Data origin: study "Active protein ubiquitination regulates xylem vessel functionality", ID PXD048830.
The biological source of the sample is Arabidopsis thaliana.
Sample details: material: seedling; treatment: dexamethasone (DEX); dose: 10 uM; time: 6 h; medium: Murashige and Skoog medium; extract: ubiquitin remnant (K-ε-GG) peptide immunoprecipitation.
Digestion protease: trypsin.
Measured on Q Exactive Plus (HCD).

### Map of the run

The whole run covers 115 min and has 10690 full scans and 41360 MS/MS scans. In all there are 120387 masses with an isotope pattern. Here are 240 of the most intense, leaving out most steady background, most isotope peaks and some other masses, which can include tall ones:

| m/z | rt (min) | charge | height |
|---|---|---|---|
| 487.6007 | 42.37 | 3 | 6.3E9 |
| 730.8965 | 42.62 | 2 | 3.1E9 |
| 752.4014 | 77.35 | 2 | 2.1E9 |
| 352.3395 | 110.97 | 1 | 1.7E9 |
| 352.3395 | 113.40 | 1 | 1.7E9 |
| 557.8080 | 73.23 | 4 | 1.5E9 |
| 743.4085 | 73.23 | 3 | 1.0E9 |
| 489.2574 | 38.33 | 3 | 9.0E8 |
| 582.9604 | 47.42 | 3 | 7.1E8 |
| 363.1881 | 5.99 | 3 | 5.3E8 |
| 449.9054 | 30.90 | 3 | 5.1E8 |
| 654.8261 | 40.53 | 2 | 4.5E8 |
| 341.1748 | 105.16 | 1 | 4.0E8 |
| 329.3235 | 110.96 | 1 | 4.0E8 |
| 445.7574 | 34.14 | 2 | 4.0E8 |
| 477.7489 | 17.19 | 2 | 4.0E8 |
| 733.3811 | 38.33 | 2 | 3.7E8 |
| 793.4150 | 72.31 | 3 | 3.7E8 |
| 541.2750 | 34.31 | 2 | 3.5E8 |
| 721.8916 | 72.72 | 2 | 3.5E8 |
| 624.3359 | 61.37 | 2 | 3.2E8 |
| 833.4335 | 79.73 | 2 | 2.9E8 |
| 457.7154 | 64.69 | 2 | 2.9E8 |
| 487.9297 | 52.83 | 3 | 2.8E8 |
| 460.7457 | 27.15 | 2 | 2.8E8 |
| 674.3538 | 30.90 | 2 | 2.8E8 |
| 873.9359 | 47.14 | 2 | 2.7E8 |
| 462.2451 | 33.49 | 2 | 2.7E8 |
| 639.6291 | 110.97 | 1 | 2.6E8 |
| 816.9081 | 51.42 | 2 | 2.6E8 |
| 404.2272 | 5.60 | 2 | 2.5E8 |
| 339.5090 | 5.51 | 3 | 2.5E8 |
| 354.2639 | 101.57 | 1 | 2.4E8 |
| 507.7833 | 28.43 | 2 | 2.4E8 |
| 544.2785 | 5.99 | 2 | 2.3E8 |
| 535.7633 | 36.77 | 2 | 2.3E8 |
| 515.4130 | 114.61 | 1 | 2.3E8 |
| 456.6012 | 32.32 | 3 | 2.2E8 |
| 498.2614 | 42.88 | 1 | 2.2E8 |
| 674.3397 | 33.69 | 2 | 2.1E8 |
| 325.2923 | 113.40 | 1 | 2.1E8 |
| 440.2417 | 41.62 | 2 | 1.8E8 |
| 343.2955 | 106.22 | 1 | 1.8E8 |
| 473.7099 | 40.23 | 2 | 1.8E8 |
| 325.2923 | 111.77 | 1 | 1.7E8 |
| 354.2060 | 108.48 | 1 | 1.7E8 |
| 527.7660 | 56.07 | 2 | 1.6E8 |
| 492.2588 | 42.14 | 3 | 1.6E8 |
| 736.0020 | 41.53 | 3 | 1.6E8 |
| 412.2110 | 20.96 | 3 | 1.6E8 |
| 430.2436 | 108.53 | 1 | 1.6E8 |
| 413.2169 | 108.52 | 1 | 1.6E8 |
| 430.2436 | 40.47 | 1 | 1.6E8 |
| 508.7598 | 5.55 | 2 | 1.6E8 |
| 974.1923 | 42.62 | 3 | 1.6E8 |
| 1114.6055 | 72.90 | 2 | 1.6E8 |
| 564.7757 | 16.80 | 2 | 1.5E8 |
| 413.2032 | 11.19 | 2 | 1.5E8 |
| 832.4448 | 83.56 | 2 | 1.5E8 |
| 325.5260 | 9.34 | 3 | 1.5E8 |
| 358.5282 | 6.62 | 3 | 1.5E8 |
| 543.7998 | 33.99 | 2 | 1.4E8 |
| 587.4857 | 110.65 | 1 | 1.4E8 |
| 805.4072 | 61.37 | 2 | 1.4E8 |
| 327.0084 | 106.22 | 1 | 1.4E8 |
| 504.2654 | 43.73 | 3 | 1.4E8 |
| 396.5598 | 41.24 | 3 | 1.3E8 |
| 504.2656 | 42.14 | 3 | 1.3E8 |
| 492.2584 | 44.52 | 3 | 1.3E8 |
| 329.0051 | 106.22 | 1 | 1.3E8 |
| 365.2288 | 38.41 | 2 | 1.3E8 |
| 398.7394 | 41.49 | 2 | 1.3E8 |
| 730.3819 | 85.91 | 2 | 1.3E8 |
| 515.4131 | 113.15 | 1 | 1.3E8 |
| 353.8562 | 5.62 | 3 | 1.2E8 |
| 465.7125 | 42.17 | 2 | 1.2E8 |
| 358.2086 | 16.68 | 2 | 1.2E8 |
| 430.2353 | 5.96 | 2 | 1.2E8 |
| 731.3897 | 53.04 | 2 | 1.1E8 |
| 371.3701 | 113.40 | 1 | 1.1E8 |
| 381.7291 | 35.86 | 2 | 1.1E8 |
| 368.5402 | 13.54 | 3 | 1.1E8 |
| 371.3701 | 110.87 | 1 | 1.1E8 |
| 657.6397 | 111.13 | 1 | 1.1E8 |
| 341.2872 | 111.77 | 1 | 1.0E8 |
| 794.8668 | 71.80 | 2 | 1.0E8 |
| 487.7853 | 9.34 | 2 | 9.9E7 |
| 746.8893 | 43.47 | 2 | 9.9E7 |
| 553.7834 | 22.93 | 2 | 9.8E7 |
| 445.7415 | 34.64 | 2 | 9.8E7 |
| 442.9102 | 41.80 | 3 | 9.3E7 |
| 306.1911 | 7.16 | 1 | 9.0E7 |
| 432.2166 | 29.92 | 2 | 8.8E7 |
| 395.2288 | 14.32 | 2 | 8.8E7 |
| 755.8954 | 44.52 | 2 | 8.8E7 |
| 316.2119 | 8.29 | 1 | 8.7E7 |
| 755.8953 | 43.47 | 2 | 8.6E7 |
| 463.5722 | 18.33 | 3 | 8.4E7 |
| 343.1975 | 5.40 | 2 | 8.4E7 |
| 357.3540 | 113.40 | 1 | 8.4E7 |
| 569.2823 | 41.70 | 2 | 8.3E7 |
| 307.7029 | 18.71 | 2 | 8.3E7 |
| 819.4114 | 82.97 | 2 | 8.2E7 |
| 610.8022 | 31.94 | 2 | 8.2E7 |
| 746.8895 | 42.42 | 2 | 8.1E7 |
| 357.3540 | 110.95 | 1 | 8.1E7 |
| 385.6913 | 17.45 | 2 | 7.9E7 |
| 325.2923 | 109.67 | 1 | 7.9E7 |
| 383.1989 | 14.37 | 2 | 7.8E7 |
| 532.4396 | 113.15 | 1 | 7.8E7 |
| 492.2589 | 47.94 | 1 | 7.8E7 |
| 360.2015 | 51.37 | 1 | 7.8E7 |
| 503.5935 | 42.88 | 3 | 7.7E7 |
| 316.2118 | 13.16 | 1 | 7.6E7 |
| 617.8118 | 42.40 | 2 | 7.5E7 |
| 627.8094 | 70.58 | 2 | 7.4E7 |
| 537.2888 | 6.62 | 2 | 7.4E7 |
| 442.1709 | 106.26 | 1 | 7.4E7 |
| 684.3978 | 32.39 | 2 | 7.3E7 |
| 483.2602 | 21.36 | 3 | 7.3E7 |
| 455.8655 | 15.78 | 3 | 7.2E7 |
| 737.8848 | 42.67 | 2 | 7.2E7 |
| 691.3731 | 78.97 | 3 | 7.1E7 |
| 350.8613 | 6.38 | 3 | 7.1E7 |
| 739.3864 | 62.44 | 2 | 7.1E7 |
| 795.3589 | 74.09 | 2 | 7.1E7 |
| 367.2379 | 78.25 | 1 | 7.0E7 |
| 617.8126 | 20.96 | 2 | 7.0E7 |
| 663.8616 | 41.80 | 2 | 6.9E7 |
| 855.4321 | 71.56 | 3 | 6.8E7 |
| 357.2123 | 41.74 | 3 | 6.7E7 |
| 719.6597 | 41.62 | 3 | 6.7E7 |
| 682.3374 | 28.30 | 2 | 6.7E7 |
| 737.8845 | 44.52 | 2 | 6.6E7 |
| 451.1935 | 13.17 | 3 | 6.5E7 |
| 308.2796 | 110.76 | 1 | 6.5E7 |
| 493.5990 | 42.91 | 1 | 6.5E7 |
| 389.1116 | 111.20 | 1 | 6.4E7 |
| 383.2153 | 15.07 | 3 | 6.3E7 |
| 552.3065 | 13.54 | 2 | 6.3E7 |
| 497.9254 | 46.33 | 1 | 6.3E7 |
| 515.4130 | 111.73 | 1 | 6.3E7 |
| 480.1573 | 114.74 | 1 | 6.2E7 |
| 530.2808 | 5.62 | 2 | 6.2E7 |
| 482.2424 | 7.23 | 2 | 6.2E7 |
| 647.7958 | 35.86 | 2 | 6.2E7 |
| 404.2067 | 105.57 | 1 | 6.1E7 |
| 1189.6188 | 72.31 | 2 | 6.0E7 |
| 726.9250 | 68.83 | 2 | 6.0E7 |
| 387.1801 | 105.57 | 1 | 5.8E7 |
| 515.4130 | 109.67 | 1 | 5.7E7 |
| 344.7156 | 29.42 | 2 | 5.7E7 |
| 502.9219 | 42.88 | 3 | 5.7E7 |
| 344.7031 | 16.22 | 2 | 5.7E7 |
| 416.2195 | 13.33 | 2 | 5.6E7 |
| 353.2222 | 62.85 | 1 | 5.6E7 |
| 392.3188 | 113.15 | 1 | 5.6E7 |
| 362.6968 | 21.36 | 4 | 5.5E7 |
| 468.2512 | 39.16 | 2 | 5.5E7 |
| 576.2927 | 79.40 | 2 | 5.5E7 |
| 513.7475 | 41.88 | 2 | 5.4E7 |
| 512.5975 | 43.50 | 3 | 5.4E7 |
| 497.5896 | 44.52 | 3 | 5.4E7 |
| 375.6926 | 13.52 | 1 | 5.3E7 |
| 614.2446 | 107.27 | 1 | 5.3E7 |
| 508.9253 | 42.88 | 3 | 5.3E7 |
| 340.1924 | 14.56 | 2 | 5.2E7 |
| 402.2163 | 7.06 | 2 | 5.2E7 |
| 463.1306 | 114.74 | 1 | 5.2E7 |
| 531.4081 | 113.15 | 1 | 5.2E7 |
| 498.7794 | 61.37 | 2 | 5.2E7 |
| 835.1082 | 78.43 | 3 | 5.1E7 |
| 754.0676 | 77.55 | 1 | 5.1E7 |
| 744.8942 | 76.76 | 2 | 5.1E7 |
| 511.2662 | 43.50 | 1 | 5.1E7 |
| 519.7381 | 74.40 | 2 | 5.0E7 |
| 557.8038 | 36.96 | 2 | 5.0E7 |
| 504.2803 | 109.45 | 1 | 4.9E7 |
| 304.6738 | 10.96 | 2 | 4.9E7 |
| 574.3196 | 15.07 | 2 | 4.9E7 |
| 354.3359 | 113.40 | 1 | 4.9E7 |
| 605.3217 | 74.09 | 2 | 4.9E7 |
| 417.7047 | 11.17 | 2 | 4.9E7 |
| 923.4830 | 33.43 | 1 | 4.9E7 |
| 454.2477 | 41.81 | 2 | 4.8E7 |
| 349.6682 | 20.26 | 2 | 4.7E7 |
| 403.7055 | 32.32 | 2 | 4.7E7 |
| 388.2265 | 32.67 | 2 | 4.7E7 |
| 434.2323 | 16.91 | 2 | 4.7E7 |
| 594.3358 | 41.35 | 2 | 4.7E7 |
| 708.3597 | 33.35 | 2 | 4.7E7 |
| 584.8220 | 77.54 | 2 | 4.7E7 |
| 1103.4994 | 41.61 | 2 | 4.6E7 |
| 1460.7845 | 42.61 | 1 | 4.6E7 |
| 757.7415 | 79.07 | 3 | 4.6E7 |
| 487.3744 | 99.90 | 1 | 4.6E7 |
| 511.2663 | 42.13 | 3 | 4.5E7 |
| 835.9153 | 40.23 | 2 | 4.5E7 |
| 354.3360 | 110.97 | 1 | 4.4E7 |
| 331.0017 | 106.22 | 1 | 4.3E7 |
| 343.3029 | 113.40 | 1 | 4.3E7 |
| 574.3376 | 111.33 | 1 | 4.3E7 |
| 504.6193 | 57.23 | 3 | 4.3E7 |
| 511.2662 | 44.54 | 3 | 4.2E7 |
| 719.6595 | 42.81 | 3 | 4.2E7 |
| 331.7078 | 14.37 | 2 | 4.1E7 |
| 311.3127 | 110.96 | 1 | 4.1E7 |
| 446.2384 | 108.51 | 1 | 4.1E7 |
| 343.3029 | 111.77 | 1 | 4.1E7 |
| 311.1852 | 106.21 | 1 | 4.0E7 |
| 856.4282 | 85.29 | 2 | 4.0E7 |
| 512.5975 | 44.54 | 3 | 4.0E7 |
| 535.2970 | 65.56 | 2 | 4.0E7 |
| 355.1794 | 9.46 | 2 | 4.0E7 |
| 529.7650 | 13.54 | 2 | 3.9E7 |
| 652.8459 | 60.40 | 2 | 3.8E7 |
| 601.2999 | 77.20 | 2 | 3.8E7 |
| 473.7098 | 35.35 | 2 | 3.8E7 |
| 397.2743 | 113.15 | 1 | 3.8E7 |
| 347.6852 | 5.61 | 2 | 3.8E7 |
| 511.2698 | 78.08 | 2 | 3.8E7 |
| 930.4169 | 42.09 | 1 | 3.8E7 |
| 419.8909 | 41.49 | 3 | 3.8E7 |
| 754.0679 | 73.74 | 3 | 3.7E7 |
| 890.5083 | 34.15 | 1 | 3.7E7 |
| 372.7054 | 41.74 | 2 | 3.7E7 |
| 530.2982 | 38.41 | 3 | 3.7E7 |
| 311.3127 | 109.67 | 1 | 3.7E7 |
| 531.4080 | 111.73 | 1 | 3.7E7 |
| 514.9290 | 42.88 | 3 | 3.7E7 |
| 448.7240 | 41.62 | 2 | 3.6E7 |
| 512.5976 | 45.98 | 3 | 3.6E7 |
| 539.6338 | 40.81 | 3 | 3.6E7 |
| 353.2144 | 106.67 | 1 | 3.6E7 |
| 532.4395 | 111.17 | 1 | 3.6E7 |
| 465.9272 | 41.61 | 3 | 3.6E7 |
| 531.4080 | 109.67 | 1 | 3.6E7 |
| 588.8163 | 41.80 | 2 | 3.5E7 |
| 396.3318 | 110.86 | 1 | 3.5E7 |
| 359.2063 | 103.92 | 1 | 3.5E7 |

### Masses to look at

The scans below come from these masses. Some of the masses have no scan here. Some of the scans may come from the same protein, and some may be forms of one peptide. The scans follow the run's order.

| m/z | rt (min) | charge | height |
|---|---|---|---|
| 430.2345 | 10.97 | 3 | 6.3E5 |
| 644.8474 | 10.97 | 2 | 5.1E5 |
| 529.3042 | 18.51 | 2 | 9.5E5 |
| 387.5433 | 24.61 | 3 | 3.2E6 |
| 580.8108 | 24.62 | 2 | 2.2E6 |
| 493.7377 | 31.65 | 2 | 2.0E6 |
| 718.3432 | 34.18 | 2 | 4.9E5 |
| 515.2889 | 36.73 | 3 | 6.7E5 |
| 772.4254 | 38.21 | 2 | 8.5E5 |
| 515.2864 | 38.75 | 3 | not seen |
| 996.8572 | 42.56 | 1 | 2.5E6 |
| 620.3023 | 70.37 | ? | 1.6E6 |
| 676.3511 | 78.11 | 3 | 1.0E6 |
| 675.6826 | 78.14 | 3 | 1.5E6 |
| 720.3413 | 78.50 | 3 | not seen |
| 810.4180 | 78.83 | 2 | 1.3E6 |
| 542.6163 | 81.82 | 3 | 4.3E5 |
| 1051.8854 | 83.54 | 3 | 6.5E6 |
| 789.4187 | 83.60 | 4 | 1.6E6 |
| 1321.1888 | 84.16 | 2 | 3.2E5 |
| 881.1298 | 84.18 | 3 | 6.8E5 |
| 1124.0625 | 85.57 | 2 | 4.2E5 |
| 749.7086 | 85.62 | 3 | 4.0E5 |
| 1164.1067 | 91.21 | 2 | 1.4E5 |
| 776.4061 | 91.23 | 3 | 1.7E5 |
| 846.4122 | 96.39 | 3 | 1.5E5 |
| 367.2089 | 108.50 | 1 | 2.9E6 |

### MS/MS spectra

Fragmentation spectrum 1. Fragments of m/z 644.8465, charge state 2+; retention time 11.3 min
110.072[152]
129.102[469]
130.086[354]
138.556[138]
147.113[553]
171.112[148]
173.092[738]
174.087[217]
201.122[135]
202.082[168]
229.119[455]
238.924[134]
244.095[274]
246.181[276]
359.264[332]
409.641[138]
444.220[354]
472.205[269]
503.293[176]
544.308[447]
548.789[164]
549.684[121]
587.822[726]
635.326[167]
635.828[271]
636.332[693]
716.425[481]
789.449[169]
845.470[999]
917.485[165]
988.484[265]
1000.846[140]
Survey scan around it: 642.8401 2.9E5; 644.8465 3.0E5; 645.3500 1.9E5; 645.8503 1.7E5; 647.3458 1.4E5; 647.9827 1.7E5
Leading candidate: NSK(gg)EGNSVLVK (prob. 98%)
Interpreted peaks:
- 129.102: y1-18
- 130.086: y1-17
- 147.113: y1
- 174.087: a2
- 202.082: b2
- 246.181: y2
- 359.264: y3
- 444.220: b3
- 544.308: y9^2+
- 587.822: y10^2+
- 636.332: precursor-17^2+
- 716.425: y7
- 845.470: y8

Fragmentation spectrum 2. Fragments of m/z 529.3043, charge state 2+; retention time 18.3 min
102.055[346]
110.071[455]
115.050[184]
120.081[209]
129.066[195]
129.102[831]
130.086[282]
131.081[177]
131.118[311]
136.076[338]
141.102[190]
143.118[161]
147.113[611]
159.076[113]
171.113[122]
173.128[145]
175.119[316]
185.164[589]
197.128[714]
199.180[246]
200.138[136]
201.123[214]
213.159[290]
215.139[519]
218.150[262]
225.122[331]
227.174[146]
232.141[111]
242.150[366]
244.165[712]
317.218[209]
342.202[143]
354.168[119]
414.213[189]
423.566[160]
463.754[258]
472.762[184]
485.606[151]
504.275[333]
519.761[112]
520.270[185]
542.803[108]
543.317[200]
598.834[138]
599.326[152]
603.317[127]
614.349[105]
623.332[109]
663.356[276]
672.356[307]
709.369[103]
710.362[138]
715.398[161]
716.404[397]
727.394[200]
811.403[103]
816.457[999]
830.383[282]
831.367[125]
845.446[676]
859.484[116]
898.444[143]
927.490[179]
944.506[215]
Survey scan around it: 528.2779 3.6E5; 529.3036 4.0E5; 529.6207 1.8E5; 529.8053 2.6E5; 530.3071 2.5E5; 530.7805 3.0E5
Leading candidate: IVELEK(gg)GR (prob. 90%) / IQGSQNIVAK (prob. 10%)
Interpreted peaks (top candidate):
- 102.055: immonium E
- 175.119: y1
- 185.164: a2
- 213.159: b2
- 232.141: y2
- 342.202: b3
- 463.754: y7-18^2+
- 472.762: y7^2+
- 603.317: y4
- 716.404: y5
- 845.446: y6
- 927.490: y7-17
- 944.506: y7

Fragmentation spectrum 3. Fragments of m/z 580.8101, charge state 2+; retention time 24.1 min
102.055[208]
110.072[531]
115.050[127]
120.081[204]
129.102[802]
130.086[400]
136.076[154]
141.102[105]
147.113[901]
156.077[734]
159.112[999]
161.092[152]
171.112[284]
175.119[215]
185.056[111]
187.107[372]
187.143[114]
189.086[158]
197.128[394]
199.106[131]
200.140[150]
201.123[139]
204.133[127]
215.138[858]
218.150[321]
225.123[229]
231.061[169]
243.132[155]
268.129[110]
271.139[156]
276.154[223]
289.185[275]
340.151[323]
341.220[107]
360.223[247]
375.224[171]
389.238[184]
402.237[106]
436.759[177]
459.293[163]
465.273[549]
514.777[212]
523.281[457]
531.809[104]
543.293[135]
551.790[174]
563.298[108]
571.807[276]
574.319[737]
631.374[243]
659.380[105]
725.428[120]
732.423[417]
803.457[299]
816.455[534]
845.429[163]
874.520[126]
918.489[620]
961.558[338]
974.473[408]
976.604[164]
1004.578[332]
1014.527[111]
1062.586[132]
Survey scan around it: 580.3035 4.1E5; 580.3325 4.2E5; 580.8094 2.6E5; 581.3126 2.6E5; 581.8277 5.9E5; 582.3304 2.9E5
Leading candidate: EIDATK(gg)LEK (prob. 99%)
Interpreted peaks:
- 102.055: a1
- 129.102: y1-18
- 130.086: y1-17
- 147.113: y1
- 215.138: a2
- 225.123: b2-18
- 243.132: b2
- 276.154: y2
- 340.151: b3-18
- 389.238: y3
- 402.237: y6^2+
- 571.807: precursor-18^2+
- 631.374: y4
- 732.423: y5
- 803.457: y6
- 918.489: y7

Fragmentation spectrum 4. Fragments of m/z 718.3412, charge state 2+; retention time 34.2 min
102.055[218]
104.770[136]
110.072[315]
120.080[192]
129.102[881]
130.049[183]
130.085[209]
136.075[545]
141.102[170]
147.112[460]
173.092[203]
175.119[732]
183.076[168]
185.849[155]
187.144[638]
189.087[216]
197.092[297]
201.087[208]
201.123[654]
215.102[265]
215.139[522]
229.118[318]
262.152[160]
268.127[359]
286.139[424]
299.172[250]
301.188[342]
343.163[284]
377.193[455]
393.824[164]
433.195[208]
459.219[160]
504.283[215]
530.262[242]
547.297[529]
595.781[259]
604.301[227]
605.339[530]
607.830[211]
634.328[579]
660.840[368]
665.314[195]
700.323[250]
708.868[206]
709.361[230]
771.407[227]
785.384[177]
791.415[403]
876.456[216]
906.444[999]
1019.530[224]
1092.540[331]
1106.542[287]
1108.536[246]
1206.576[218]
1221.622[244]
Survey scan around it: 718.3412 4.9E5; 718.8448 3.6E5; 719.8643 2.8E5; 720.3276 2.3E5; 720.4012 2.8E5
Leading candidate: EAESLDWTK(gg)SR (prob. 99%)
Interpreted peaks:
- 102.055: a1
- 173.092: a2
- 175.119: y1
- 183.076: b2-18
- 201.087: b2
- 262.152: y2
- 504.283: y3
- 605.339: y4
- 791.415: y5
- 906.444: y6
- 1019.530: y7
- 1106.542: y8

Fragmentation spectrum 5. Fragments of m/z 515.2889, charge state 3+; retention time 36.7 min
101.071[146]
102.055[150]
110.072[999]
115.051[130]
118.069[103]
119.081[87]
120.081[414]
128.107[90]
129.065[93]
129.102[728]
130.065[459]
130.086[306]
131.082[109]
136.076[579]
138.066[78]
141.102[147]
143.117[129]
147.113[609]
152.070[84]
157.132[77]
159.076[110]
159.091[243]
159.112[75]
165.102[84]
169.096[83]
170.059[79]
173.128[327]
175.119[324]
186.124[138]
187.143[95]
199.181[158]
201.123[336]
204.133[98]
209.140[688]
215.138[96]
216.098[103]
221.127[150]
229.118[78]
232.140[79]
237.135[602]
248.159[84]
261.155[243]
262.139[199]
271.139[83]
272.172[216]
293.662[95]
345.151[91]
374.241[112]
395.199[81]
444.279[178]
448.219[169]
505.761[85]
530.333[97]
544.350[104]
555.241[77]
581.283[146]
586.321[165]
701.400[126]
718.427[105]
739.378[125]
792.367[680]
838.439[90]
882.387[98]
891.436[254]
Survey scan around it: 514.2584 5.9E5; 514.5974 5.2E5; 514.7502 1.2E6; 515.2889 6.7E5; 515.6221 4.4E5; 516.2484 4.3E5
Leading candidate: VTNESVQK(gg)AAAALK (prob. 30%) / VTNESVQKAAAALK(gg) (prob. 30%)
Interpreted peaks (top candidate):
- 101.071: immonium Q
- 102.055: immonium E
- 129.102: y1-18
- 130.086: y1-17
- 147.113: y1
- 173.128: a2
- 201.123: b2
- 544.350: y6

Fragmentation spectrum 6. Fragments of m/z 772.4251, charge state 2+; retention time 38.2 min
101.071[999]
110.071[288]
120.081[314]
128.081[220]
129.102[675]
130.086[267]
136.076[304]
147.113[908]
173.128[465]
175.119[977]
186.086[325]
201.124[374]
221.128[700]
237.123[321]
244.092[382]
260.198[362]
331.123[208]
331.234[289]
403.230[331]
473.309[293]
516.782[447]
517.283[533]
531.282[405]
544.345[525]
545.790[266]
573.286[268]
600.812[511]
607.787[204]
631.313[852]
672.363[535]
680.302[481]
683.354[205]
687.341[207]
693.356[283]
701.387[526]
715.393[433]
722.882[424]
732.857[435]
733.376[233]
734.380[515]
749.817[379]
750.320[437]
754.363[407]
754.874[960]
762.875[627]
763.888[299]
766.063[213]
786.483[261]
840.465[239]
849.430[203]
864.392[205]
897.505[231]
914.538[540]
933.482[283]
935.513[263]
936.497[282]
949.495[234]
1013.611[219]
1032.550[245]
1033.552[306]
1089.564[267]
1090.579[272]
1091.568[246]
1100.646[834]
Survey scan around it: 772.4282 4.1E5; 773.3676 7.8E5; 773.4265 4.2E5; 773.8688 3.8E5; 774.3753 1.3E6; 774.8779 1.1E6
Leading candidate: VTNESVQK(gg)AAAALK (prob. 99%)
Interpreted peaks:
- 101.071: immonium Q
- 129.102: y1-18
- 130.086: y1-17
- 147.113: y1
- 173.128: a2
- 201.124: b2
- 260.198: y2
- 331.123: internal-NES
- 331.234: y3
- 473.309: y5
- 544.345: y6
- 672.363: y12^2+
- 786.483: y7
- 914.538: y8
- 1013.611: y9
- 1100.646: y10

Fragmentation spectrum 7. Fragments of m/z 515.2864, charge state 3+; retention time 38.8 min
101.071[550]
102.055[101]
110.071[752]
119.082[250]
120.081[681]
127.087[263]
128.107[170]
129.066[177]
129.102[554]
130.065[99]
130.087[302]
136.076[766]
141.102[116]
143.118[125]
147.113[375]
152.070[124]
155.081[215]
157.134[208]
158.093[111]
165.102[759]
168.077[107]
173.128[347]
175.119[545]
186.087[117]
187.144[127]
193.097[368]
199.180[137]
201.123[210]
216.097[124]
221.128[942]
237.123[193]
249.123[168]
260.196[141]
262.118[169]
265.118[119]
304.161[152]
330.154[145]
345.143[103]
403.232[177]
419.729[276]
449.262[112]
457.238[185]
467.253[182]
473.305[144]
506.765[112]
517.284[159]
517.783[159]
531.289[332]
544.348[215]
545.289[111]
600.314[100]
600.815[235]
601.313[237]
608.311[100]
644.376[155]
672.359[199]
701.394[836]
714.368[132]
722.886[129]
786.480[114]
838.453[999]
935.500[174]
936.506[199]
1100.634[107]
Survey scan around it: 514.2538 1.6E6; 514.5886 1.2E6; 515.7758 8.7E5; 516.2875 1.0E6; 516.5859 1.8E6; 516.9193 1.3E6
The same neutral mass as scan 6, in a different charge state. Shared peaks include scan 6's b2, y1, y2, y5, y6, y7, y10 and y12^2+.
Leading candidate: VTNESVQK(gg)AAAALK (prob. 99%)
Interpreted peaks:
- 101.071: immonium Q
- 102.055: immonium E
- 129.102: y1-18
- 130.087: y1-17
- 147.113: y1
- 173.128: a2
- 201.123: b2
- 260.196: y2
- 449.262: y8-17^2+
- 473.305: y5
- 544.348: y6
- 672.359: y12^2+
- 714.368: y13-17^2+
- 722.886: y13^2+
- 786.480: y7
- 1100.634: y10

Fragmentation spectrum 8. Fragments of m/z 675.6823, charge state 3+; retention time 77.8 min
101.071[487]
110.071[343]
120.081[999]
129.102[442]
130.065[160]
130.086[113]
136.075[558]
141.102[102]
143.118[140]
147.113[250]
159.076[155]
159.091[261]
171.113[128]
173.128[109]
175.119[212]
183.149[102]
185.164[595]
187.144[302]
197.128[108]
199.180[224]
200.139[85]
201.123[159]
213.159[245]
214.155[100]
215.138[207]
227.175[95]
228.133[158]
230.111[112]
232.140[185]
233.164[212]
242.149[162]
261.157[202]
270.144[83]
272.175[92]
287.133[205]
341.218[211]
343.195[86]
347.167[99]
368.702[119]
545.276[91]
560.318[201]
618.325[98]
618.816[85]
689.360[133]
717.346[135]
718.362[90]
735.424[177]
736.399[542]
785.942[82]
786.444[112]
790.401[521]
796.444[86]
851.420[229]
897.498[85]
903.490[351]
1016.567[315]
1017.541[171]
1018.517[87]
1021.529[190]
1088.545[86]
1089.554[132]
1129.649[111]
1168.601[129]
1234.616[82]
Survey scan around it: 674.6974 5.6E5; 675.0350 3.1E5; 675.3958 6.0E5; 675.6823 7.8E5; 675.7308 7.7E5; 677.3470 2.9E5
Leading candidate: TGQIDLTQFGIDPSK(gg)YK (prob. 90%)
Interpreted peaks:
- 101.071: immonium Q
- 120.081: immonium F
- 129.102: y1-18
- 130.086: y1-17
- 136.075: immonium Y
- 147.113: y1
- 159.076: b2
- 287.133: b3
- 343.195: internal-LTQ
- 368.702: y5^2+
- 736.399: y5
- 851.420: y6
- 1021.529: y8
- 1168.601: y9

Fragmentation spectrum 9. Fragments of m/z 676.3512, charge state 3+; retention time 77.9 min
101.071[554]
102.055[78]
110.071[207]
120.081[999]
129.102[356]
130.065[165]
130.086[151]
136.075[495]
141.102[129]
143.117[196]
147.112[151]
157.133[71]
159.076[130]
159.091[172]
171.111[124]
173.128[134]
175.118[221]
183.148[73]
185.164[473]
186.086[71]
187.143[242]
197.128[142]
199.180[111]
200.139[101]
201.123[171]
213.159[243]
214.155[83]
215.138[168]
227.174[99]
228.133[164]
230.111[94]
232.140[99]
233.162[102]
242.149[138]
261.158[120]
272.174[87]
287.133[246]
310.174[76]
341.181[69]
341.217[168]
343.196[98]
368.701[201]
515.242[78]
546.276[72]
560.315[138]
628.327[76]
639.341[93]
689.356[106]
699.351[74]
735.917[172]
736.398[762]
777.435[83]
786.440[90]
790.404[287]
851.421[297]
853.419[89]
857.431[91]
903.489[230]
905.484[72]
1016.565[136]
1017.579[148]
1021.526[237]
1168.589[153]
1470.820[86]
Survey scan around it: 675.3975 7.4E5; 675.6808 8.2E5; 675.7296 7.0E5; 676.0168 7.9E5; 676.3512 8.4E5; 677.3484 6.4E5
Leading candidate: TGQIDLTQFGIDPSK(gg)YK at M+2 (prob. 99%)
Interpreted peaks:
- 101.071: immonium Q
- 120.081: immonium F
- 129.102: y1-18
- 130.086: y1-17
- 136.075: immonium Y
- 147.112: y1
- 159.076: b2
- 287.133: b3
- 310.174: y2
- 343.196: internal-LTQ
- 368.701: y5^2+
- 515.242: b5
- 628.327: b6
- 639.341: y4
- 699.351: y11^2+
- 736.398: y5
- 851.421: y6
- 857.431: b8
- 1021.526: y8
- 1168.589: y9

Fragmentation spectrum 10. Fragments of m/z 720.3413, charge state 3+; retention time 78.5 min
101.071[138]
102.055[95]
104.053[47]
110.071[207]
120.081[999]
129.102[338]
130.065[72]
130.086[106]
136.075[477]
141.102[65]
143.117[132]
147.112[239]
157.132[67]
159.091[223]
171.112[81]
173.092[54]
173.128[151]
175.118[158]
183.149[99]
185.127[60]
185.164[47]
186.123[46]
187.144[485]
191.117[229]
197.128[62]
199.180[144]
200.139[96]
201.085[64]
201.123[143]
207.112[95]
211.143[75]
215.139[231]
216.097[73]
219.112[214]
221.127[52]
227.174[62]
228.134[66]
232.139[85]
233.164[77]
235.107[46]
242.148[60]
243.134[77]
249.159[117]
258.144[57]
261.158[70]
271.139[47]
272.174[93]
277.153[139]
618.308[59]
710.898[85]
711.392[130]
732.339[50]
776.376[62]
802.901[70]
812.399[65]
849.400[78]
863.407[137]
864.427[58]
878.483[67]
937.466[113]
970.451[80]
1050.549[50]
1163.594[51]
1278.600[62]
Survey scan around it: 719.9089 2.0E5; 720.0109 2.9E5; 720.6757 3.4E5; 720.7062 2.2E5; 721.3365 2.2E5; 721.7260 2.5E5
Leading candidate: FALESFWDGK(gg)SSADDLQK at M+1 (prob. 90%)
Interpreted peaks:
- 101.071: immonium Q
- 102.055: immonium E
- 120.081: immonium F
- 129.102: y1-18
- 130.086: y1-17
- 147.112: y1
- 159.091: immonium W
- 191.117: a2
- 219.112: b2
- 258.144: y2-17
- 618.308: y5
- 732.339: y12^2+
- 776.376: y7
- 863.407: y8
- 970.451: y16^2+

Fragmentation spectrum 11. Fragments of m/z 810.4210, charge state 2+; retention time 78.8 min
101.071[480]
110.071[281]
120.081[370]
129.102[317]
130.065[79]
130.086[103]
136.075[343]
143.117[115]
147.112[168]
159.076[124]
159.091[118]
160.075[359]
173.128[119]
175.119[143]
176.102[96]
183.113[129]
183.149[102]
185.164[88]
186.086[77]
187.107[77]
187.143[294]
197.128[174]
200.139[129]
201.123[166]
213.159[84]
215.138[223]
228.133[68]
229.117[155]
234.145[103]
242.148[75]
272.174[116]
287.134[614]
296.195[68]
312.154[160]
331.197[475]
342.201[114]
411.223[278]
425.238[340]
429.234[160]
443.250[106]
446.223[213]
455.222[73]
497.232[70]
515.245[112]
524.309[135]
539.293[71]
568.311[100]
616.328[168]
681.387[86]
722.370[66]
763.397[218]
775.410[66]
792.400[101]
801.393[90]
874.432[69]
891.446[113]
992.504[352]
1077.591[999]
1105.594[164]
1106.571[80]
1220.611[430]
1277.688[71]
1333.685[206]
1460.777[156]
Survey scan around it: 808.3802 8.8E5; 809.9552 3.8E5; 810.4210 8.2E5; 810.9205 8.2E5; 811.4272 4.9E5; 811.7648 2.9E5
Compared with scan 8, the neutral mass is about 405.20 Da lighter. The peaks in common include scan 8's b2, b3 and y1. Shifted by that mass: scan 8's y5 to 331.197 (y3 here), y6 to 446.223 (y4 here), y8 to 616.328 (y6 here), y9 to 763.397 (y7 here).
Leading candidate: TGQIDLTQFGIDPSK (prob. 99%)
Interpreted peaks:
- 101.071: immonium Q
- 120.081: immonium F
- 129.102: y1-18
- 130.086: y1-17
- 147.112: y1
- 159.076: b2
- 234.145: y2
- 287.134: b3
- 331.197: y3
- 342.201: internal-IDL
- 443.250: internal-IDLT
- 446.223: y4
- 497.232: b5-18
- 515.245: b5
- 616.328: y6
- 722.370: y13-18^2+
- 763.397: y7
- 874.432: y8-17
- 992.504: y9
- 1105.594: y10
- 1220.611: y11
- 1333.685: y12

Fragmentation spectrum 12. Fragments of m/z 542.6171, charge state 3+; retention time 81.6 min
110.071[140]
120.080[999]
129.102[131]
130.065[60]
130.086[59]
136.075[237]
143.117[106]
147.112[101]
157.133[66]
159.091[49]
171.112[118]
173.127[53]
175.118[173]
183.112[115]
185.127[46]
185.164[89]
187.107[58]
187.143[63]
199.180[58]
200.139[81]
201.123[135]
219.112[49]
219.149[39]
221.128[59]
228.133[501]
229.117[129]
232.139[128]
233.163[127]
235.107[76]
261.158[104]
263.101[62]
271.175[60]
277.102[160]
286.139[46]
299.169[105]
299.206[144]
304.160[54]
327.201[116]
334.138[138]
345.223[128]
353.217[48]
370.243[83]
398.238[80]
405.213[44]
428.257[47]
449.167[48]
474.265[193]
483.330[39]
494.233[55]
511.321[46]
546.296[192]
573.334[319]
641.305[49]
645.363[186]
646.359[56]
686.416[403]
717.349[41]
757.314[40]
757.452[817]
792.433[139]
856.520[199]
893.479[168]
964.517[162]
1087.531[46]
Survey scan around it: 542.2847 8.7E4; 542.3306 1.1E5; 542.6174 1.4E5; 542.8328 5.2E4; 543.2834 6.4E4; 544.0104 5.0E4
Leading candidate: LDFADVATFVK(gg)ER at M+1 (prob. 99%)
Interpreted peaks:
- 120.080: immonium F
- 175.118: y1
- 201.123: a2
- 229.117: b2
- 286.139: internal-ADV
- 304.160: y2
- 334.138: internal-DFA
- 449.167: internal-DFAD
- 546.296: y3
- 645.363: y4
- 717.349: b12-17^2+
- 792.433: y5
- 893.479: y6
- 964.517: y7

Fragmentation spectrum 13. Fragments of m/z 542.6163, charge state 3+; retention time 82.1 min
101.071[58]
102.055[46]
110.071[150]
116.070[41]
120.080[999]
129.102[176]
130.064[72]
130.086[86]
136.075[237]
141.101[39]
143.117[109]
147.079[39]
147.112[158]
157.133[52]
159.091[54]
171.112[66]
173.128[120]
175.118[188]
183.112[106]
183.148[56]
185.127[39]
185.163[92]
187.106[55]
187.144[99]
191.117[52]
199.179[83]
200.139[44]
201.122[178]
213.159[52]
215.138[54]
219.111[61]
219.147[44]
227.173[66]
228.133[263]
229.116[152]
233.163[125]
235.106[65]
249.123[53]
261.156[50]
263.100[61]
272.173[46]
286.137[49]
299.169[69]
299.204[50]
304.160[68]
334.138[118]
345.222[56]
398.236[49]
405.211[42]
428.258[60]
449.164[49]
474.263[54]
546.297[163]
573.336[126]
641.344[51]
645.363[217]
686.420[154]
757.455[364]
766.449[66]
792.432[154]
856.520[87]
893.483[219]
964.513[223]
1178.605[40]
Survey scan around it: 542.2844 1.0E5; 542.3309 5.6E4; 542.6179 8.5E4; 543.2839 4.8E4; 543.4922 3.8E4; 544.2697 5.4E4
Leading candidate: LDFADVATFVK(gg)ER at M+1 (prob. 99%)
Interpreted peaks:
- 102.055: immonium E
- 120.080: immonium F
- 175.118: y1
- 201.122: a2
- 229.116: b2
- 286.137: internal-ADV
- 304.160: y2
- 334.138: internal-DFA
- 449.164: internal-DFAD
- 546.297: y3
- 645.363: y4
- 792.432: y5
- 893.483: y6
- 964.513: y7
- 1178.605: y9

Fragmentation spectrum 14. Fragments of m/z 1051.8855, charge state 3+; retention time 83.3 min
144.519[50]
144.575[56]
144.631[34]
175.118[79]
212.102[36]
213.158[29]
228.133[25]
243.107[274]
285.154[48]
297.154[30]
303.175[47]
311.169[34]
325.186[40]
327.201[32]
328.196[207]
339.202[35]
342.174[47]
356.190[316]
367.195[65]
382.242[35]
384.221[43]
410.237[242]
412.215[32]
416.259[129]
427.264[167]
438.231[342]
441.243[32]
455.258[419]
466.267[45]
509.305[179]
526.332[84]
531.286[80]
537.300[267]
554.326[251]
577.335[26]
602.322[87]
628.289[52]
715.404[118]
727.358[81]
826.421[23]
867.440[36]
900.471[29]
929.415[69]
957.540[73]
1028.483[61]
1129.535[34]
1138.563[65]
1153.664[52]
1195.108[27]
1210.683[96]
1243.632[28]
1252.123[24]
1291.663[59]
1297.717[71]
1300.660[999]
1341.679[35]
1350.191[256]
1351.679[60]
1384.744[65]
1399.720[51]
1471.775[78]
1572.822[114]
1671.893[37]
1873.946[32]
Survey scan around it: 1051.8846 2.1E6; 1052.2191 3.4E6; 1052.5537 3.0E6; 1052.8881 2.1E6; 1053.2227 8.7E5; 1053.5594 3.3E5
Leading candidate: AGNLVVPNLSSEVSDVTSSSGPVK(gg)LADLQR (prob. 99%)
Interpreted peaks:
- 175.118: y1
- 212.102: internal-PN
- 213.158: internal-LV
- 228.133: internal-NL
- 243.107: b3
- 285.154: internal-GNL
- 303.175: y2
- 311.169: internal-VPN
- 325.186: internal-PNL
- 327.201: internal-NLV
- 328.196: a4
- 356.190: b4
- 384.221: internal-GNLV
- 410.237: internal-VVPN
- 412.215: internal-PNLS
- 416.259: y3
- 427.264: a5
- 438.231: b5-17
- 455.258: b5
- 526.332: a6
- 531.286: y4
- 537.300: b6-17
- 554.326: b6
- 577.335: y9^2+
- 602.322: y5
- 628.289: internal-PNLSSE
- 715.404: y6
- 957.540: y7
- 1138.563: y21^2+
- 1153.664: y9
- 1195.108: y22^2+
- 1210.683: y10
- 1252.123: y23^2+
- 1297.717: y11
- 1300.660: y24^2+
- 1341.679: y25-17^2+
- 1350.191: y25^2+
- 1384.744: y12
- 1399.720: y26^2+
- 1471.775: y13
- 1572.822: y14
- 1671.893: y15
- 1873.946: y17

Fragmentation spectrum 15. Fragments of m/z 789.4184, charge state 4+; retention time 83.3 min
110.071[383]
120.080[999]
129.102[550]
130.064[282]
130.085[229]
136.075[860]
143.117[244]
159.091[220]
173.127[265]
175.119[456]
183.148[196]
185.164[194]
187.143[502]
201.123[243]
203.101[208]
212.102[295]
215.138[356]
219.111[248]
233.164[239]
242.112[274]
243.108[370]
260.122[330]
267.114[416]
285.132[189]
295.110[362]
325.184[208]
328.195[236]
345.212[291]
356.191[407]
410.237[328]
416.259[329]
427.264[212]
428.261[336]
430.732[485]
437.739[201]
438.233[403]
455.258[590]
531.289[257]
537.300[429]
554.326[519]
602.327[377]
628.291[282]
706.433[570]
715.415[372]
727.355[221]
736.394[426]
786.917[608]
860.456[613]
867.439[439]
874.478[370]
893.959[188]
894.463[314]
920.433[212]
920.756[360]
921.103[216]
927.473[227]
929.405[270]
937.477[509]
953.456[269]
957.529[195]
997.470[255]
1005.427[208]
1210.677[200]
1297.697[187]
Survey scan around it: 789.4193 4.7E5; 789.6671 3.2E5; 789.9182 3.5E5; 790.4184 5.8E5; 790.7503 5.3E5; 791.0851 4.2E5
Leading candidate: AGNLVVPNLSSEVSDVTSSSGPVK(gg)LADLQR at M+1 (prob. 95%)
Interpreted peaks:
- 175.119: y1
- 242.112: internal-SGP
- 243.108: b3
- 325.184: internal-PNL
- 328.195: a4
- 356.191: b4
- 410.237: internal-VVPN
- 416.259: y3
- 427.264: a5
- 438.233: b5-17
- 455.258: b5
- 531.289: y4
- 537.300: b6-17
- 554.326: b6
- 602.327: y5
- 628.291: internal-PNLSSE
- 715.415: y6
- 736.394: y13^2+
- 786.917: y14^2+
- 867.439: y24^3+
- 893.959: y16^2+
- 894.463: y16^2+ isotope
- 937.477: y17^2+
- 957.529: y7
- 1210.677: y10
- 1297.697: y11

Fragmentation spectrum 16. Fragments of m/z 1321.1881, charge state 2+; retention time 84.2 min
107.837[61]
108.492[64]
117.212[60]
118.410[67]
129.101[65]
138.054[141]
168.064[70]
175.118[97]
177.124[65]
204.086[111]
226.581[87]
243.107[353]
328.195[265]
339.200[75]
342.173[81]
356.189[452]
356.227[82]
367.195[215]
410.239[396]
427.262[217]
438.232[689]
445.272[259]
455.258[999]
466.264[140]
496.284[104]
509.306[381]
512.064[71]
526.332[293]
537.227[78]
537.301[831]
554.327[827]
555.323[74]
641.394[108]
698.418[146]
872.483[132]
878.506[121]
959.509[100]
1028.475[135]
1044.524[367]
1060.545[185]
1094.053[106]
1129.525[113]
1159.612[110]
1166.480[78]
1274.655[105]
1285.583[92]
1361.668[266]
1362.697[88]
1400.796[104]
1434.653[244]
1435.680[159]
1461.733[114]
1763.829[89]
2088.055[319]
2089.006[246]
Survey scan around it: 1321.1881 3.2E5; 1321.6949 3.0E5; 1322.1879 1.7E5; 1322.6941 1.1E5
Against scan 14, the neutral mass is about 512.27 Da lighter. Shared peaks include scan 14's b3, b4, b5 and b6. Moved by the same mass: scan 14's y7 to 445.272 (y3 here), y9 to 641.394 (y5 here), y10 to 698.418 (y6 here), y12 to 872.483 (y8 here), y13 to 959.509 (y9 here).
Leading candidate: AGNLVVPNLSSEVSDVTSSSGPVK(gg)LA (prob. 99%)
Interpreted peaks:
- 243.107: b3
- 328.195: a4
- 356.189: b4
- 356.227: internal-K(gg)L
- 410.239: internal-VVPN
- 427.262: y3-18
- 438.232: b5-17
- 445.272: y3
- 455.258: b5
- 496.284: internal-GPVK(gg)
- 526.332: y4-18
- 537.301: b6-17
- 554.327: b6
- 641.394: y5
- 698.418: y6
- 872.483: y8
- 878.506: b9
- 959.509: y9
- 1044.524: y20^2+
- 1060.545: y10
- 1094.053: y21^2+
- 1159.612: y11
- 1274.655: y12
- 1361.668: y13
- 1763.829: y17
- 2088.055: y20

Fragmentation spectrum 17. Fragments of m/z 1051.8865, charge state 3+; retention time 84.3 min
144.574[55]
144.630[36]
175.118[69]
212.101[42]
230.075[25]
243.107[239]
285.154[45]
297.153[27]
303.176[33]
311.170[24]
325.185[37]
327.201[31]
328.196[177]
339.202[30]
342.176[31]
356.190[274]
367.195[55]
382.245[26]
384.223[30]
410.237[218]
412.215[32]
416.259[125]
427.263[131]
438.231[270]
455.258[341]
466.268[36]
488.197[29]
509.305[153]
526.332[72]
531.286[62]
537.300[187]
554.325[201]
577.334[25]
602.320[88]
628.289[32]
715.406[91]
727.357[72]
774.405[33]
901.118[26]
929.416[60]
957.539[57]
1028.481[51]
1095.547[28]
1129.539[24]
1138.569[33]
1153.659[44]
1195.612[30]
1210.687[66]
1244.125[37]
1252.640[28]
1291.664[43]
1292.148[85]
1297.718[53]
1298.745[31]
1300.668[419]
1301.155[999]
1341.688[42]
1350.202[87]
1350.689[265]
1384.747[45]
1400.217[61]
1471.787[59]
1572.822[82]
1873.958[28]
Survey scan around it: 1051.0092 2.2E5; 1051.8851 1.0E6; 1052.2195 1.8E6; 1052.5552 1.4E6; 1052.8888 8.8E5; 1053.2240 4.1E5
Same precursor as scan 14. Shared peaks include scan 14's y11, y12, y13, y14, y17, y21^2+, y24^2+ and y25^2+.
Leading candidate: AGNLVVPNLSSEVSDVTSSSGPVK(gg)LADLQR (prob. 99%)
Interpreted peaks:
- 175.118: y1
- 212.101: internal-PN
- 243.107: b3
- 285.154: internal-GNL
- 303.176: y2
- 311.170: internal-VPN
- 325.185: internal-PNL
- 327.201: internal-NLV
- 328.196: a4
- 356.190: b4
- 384.223: internal-GNLV
- 410.237: internal-VVPN
- 412.215: internal-PNLS
- 416.259: y3
- 427.263: a5
- 438.231: b5-17
- 455.258: b5
- 526.332: a6
- 531.286: y4
- 537.300: b6-17
- 554.325: b6
- 577.334: y9^2+
- 602.320: y5
- 628.289: internal-PNLSSE
- 715.406: y6
- 957.539: y7
- 1138.569: y21^2+
- 1153.659: y9
- 1210.687: y10
- 1291.664: y24-18^2+
- 1292.148: y24-17^2+
- 1297.718: y11
- 1300.668: y24^2+
- 1341.688: y25-17^2+
- 1350.202: y25^2+
- 1350.689: b14-17
- 1384.747: y12
- 1471.787: y13
- 1572.822: y14
- 1873.958: y17

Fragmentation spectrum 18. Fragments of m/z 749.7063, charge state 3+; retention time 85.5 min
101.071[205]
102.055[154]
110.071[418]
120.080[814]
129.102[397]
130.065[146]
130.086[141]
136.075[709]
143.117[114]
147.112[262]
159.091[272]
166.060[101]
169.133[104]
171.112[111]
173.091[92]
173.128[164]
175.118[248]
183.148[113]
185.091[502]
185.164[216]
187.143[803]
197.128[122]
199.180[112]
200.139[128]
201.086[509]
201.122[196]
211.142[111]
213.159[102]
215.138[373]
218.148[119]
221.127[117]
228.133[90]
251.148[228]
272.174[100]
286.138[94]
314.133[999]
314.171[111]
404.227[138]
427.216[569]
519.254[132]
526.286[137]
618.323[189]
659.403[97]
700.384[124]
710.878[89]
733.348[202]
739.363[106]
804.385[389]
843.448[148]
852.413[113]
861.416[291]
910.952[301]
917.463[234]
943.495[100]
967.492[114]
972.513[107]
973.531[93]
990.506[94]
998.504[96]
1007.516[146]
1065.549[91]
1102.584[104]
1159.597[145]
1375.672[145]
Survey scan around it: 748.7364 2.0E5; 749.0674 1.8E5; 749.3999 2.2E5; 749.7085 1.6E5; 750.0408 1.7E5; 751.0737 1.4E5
Leading candidate: (ac)-AAELVSSATSEK(gg)LADVDWAK (prob. 99%)
Interpreted peaks:
- 102.055: immonium E
- 129.102: y1-18
- 130.086: y1-17
- 147.112: y1
- 159.091: immonium W
- 173.091: internal-AT
- 185.091: b2
- 185.164: internal-LV-28
- 200.139: y2-18
- 201.086: internal-AE
- 201.122: y2-17
- 213.159: internal-LV
- 218.148: y2
- 286.138: a3
- 314.133: b3
- 314.171: internal-AEL
- 404.227: y3
- 427.216: b4
- 519.254: y4
- 526.286: b5
- 618.323: y5
- 733.348: y6
- 804.385: y7
- 852.413: y15-18^2+
- 861.416: y15^2+
- 910.952: y16^2+
- 917.463: y8
- 967.492: y17^2+
- 1159.597: y9
- 1375.672: y11

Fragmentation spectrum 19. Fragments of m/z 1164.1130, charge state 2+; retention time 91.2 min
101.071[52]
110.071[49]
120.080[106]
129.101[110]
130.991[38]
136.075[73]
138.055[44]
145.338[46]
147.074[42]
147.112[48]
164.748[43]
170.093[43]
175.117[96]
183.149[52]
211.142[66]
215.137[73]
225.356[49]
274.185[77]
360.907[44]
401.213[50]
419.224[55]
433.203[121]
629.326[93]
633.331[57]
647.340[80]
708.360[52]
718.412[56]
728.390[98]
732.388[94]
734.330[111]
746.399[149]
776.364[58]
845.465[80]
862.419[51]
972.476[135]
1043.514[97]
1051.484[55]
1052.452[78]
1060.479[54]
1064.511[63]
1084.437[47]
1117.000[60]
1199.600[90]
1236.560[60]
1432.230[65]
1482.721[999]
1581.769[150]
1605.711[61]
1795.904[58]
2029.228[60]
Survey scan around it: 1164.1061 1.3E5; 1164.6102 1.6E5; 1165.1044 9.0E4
Leading candidate: TLFGIDVVPADGVAPVWNSDVR (prob. 90%)
Interpreted peaks:
- 120.080: immonium F
- 175.117: y1
- 215.137: b2
- 274.185: y2
- 401.213: b4-18
- 419.224: b4
- 433.203: internal-FGID
- 629.326: b6-18
- 647.340: b6
- 728.390: b7-18
- 746.399: b7
- 776.364: y6
- 845.465: b8
- 972.476: y8
- 1043.514: y9
- 1199.600: y11
- 1482.721: y14
- 1581.769: y15
- 1795.904: y17

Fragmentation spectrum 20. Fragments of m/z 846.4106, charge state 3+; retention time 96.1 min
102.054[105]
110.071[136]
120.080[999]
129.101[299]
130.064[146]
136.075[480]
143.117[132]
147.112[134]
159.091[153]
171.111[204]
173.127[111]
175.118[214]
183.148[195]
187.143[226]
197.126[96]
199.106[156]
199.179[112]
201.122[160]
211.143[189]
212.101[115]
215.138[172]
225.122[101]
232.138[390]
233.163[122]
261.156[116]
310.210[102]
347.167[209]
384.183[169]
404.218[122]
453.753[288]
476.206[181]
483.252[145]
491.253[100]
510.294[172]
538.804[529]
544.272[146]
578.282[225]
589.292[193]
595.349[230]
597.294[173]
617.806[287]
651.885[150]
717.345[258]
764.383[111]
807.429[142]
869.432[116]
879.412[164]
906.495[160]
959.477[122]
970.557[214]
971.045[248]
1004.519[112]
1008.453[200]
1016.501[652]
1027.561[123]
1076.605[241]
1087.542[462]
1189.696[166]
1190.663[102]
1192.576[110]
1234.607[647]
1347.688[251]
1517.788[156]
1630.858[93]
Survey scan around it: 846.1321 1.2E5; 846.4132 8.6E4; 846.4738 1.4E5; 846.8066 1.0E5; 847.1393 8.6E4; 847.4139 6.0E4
Leading candidate: YK(gg)FTVDSFLEALEDSVSTQSR at M+1 (prob. 90%)
Interpreted peaks:
- 102.054: immonium E
- 120.080: immonium F
- 136.075: immonium Y
- 175.118: y1
- 491.253: y4
- 578.282: y5
- 764.383: y7
- 879.412: y8
- 1008.453: y9
- 1192.576: y11

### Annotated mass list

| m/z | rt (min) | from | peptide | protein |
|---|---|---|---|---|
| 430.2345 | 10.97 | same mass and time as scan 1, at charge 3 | NSK(gg)EGNSVLVK | ABCC1 |
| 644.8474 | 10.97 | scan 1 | NSK(gg)EGNSVLVK | ABCC1 |
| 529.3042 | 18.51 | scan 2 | IVELEK(gg)GR | ABCC1 (or a close relative) |
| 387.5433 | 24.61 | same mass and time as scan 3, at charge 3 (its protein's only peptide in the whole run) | EIDATK(gg)LEK | MTP1 (rests on one peptide) |
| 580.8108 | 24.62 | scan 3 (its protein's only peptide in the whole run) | EIDATK(gg)LEK | MTP1 (rests on one peptide) |
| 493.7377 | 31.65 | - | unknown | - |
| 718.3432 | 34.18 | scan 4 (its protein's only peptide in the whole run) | EAESLDWTK(gg)SR | Similarity to zinc metalloproteinase (Q9FKI1) (rests on one peptide) |
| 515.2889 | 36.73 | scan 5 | VTNESVQK(gg)AAAALK (only a guess) | MS2, if the peptide is right |
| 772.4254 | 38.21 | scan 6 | VTNESVQK(gg)AAAALK | MS2 |
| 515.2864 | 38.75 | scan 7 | VTNESVQK(gg)AAAALK | MS2 |
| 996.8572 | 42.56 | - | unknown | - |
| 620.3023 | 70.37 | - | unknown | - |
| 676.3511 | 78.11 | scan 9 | TGQIDLTQFGIDPSK(gg)YK at M+2 | RPN13 |
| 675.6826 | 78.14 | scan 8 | TGQIDLTQFGIDPSK(gg)YK | RPN13 |
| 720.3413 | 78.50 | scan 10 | FALESFWDGK(gg)SSADDLQK at M+1 | MS2 |
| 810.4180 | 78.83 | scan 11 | TGQIDLTQFGIDPSK | RPN13 |
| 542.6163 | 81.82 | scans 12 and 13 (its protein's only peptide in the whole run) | LDFADVATFVK(gg)ER at M+1 | ACLA-1 (or a close relative) (rests on one peptide) |
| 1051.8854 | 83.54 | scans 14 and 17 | AGNLVVPNLSSEVSDVTSSSGPVK(gg)LADLQR | RPN13 |
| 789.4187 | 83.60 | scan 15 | AGNLVVPNLSSEVSDVTSSSGPVK(gg)LADLQR at M+1 | RPN13 |
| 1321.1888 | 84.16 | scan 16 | AGNLVVPNLSSEVSDVTSSSGPVK(gg)LA | RPN13 |
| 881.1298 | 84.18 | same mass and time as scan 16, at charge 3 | AGNLVVPNLSSEVSDVTSSSGPVK(gg)LA | RPN13 |
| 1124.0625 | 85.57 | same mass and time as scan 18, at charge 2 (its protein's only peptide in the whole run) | (ac)-AAELVSSATSEK(gg)LADVDWAK | TOL5 (rests on one peptide) |
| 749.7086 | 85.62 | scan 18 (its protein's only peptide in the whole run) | (ac)-AAELVSSATSEK(gg)LADVDWAK | TOL5 (rests on one peptide) |
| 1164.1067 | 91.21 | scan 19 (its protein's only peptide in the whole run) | TLFGIDVVPADGVAPVWNSDVR | CYOP (rests on one peptide) |
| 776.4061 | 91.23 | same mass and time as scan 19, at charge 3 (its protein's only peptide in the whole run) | TLFGIDVVPADGVAPVWNSDVR | CYOP (rests on one peptide) |
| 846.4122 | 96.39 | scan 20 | YK(gg)FTVDSFLEALEDSVSTQSR at M+1 | RPN13 |
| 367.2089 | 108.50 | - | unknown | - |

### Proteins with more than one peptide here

- Scans 1 and 2: 2 peptides of ABC transporter C family member 1 (ABCC1, Q9C8G9). These scans cover residues 879-889 and 1287-1294 of its 1622 residues. 1 of the peptides could also come from a close relative.
- Scans 6, 7 and 10: 2 peptides of 5-methyltetrahydropteroyltriglutamate--homocysteine methyltransferase 2 (MS2, Q9SRV5). These scans cover residues 19-36 and 393-406 of its 765 residues. Scan 5 may belong here too.
- Scans 8, 9, 11, 14, 15, 16, 17 and 20: 5 peptides of 26S proteasome regulatory subunit RPN13 (RPN13, O48726). These scans cover residues 150-179 and 259-294 of its 300 residues.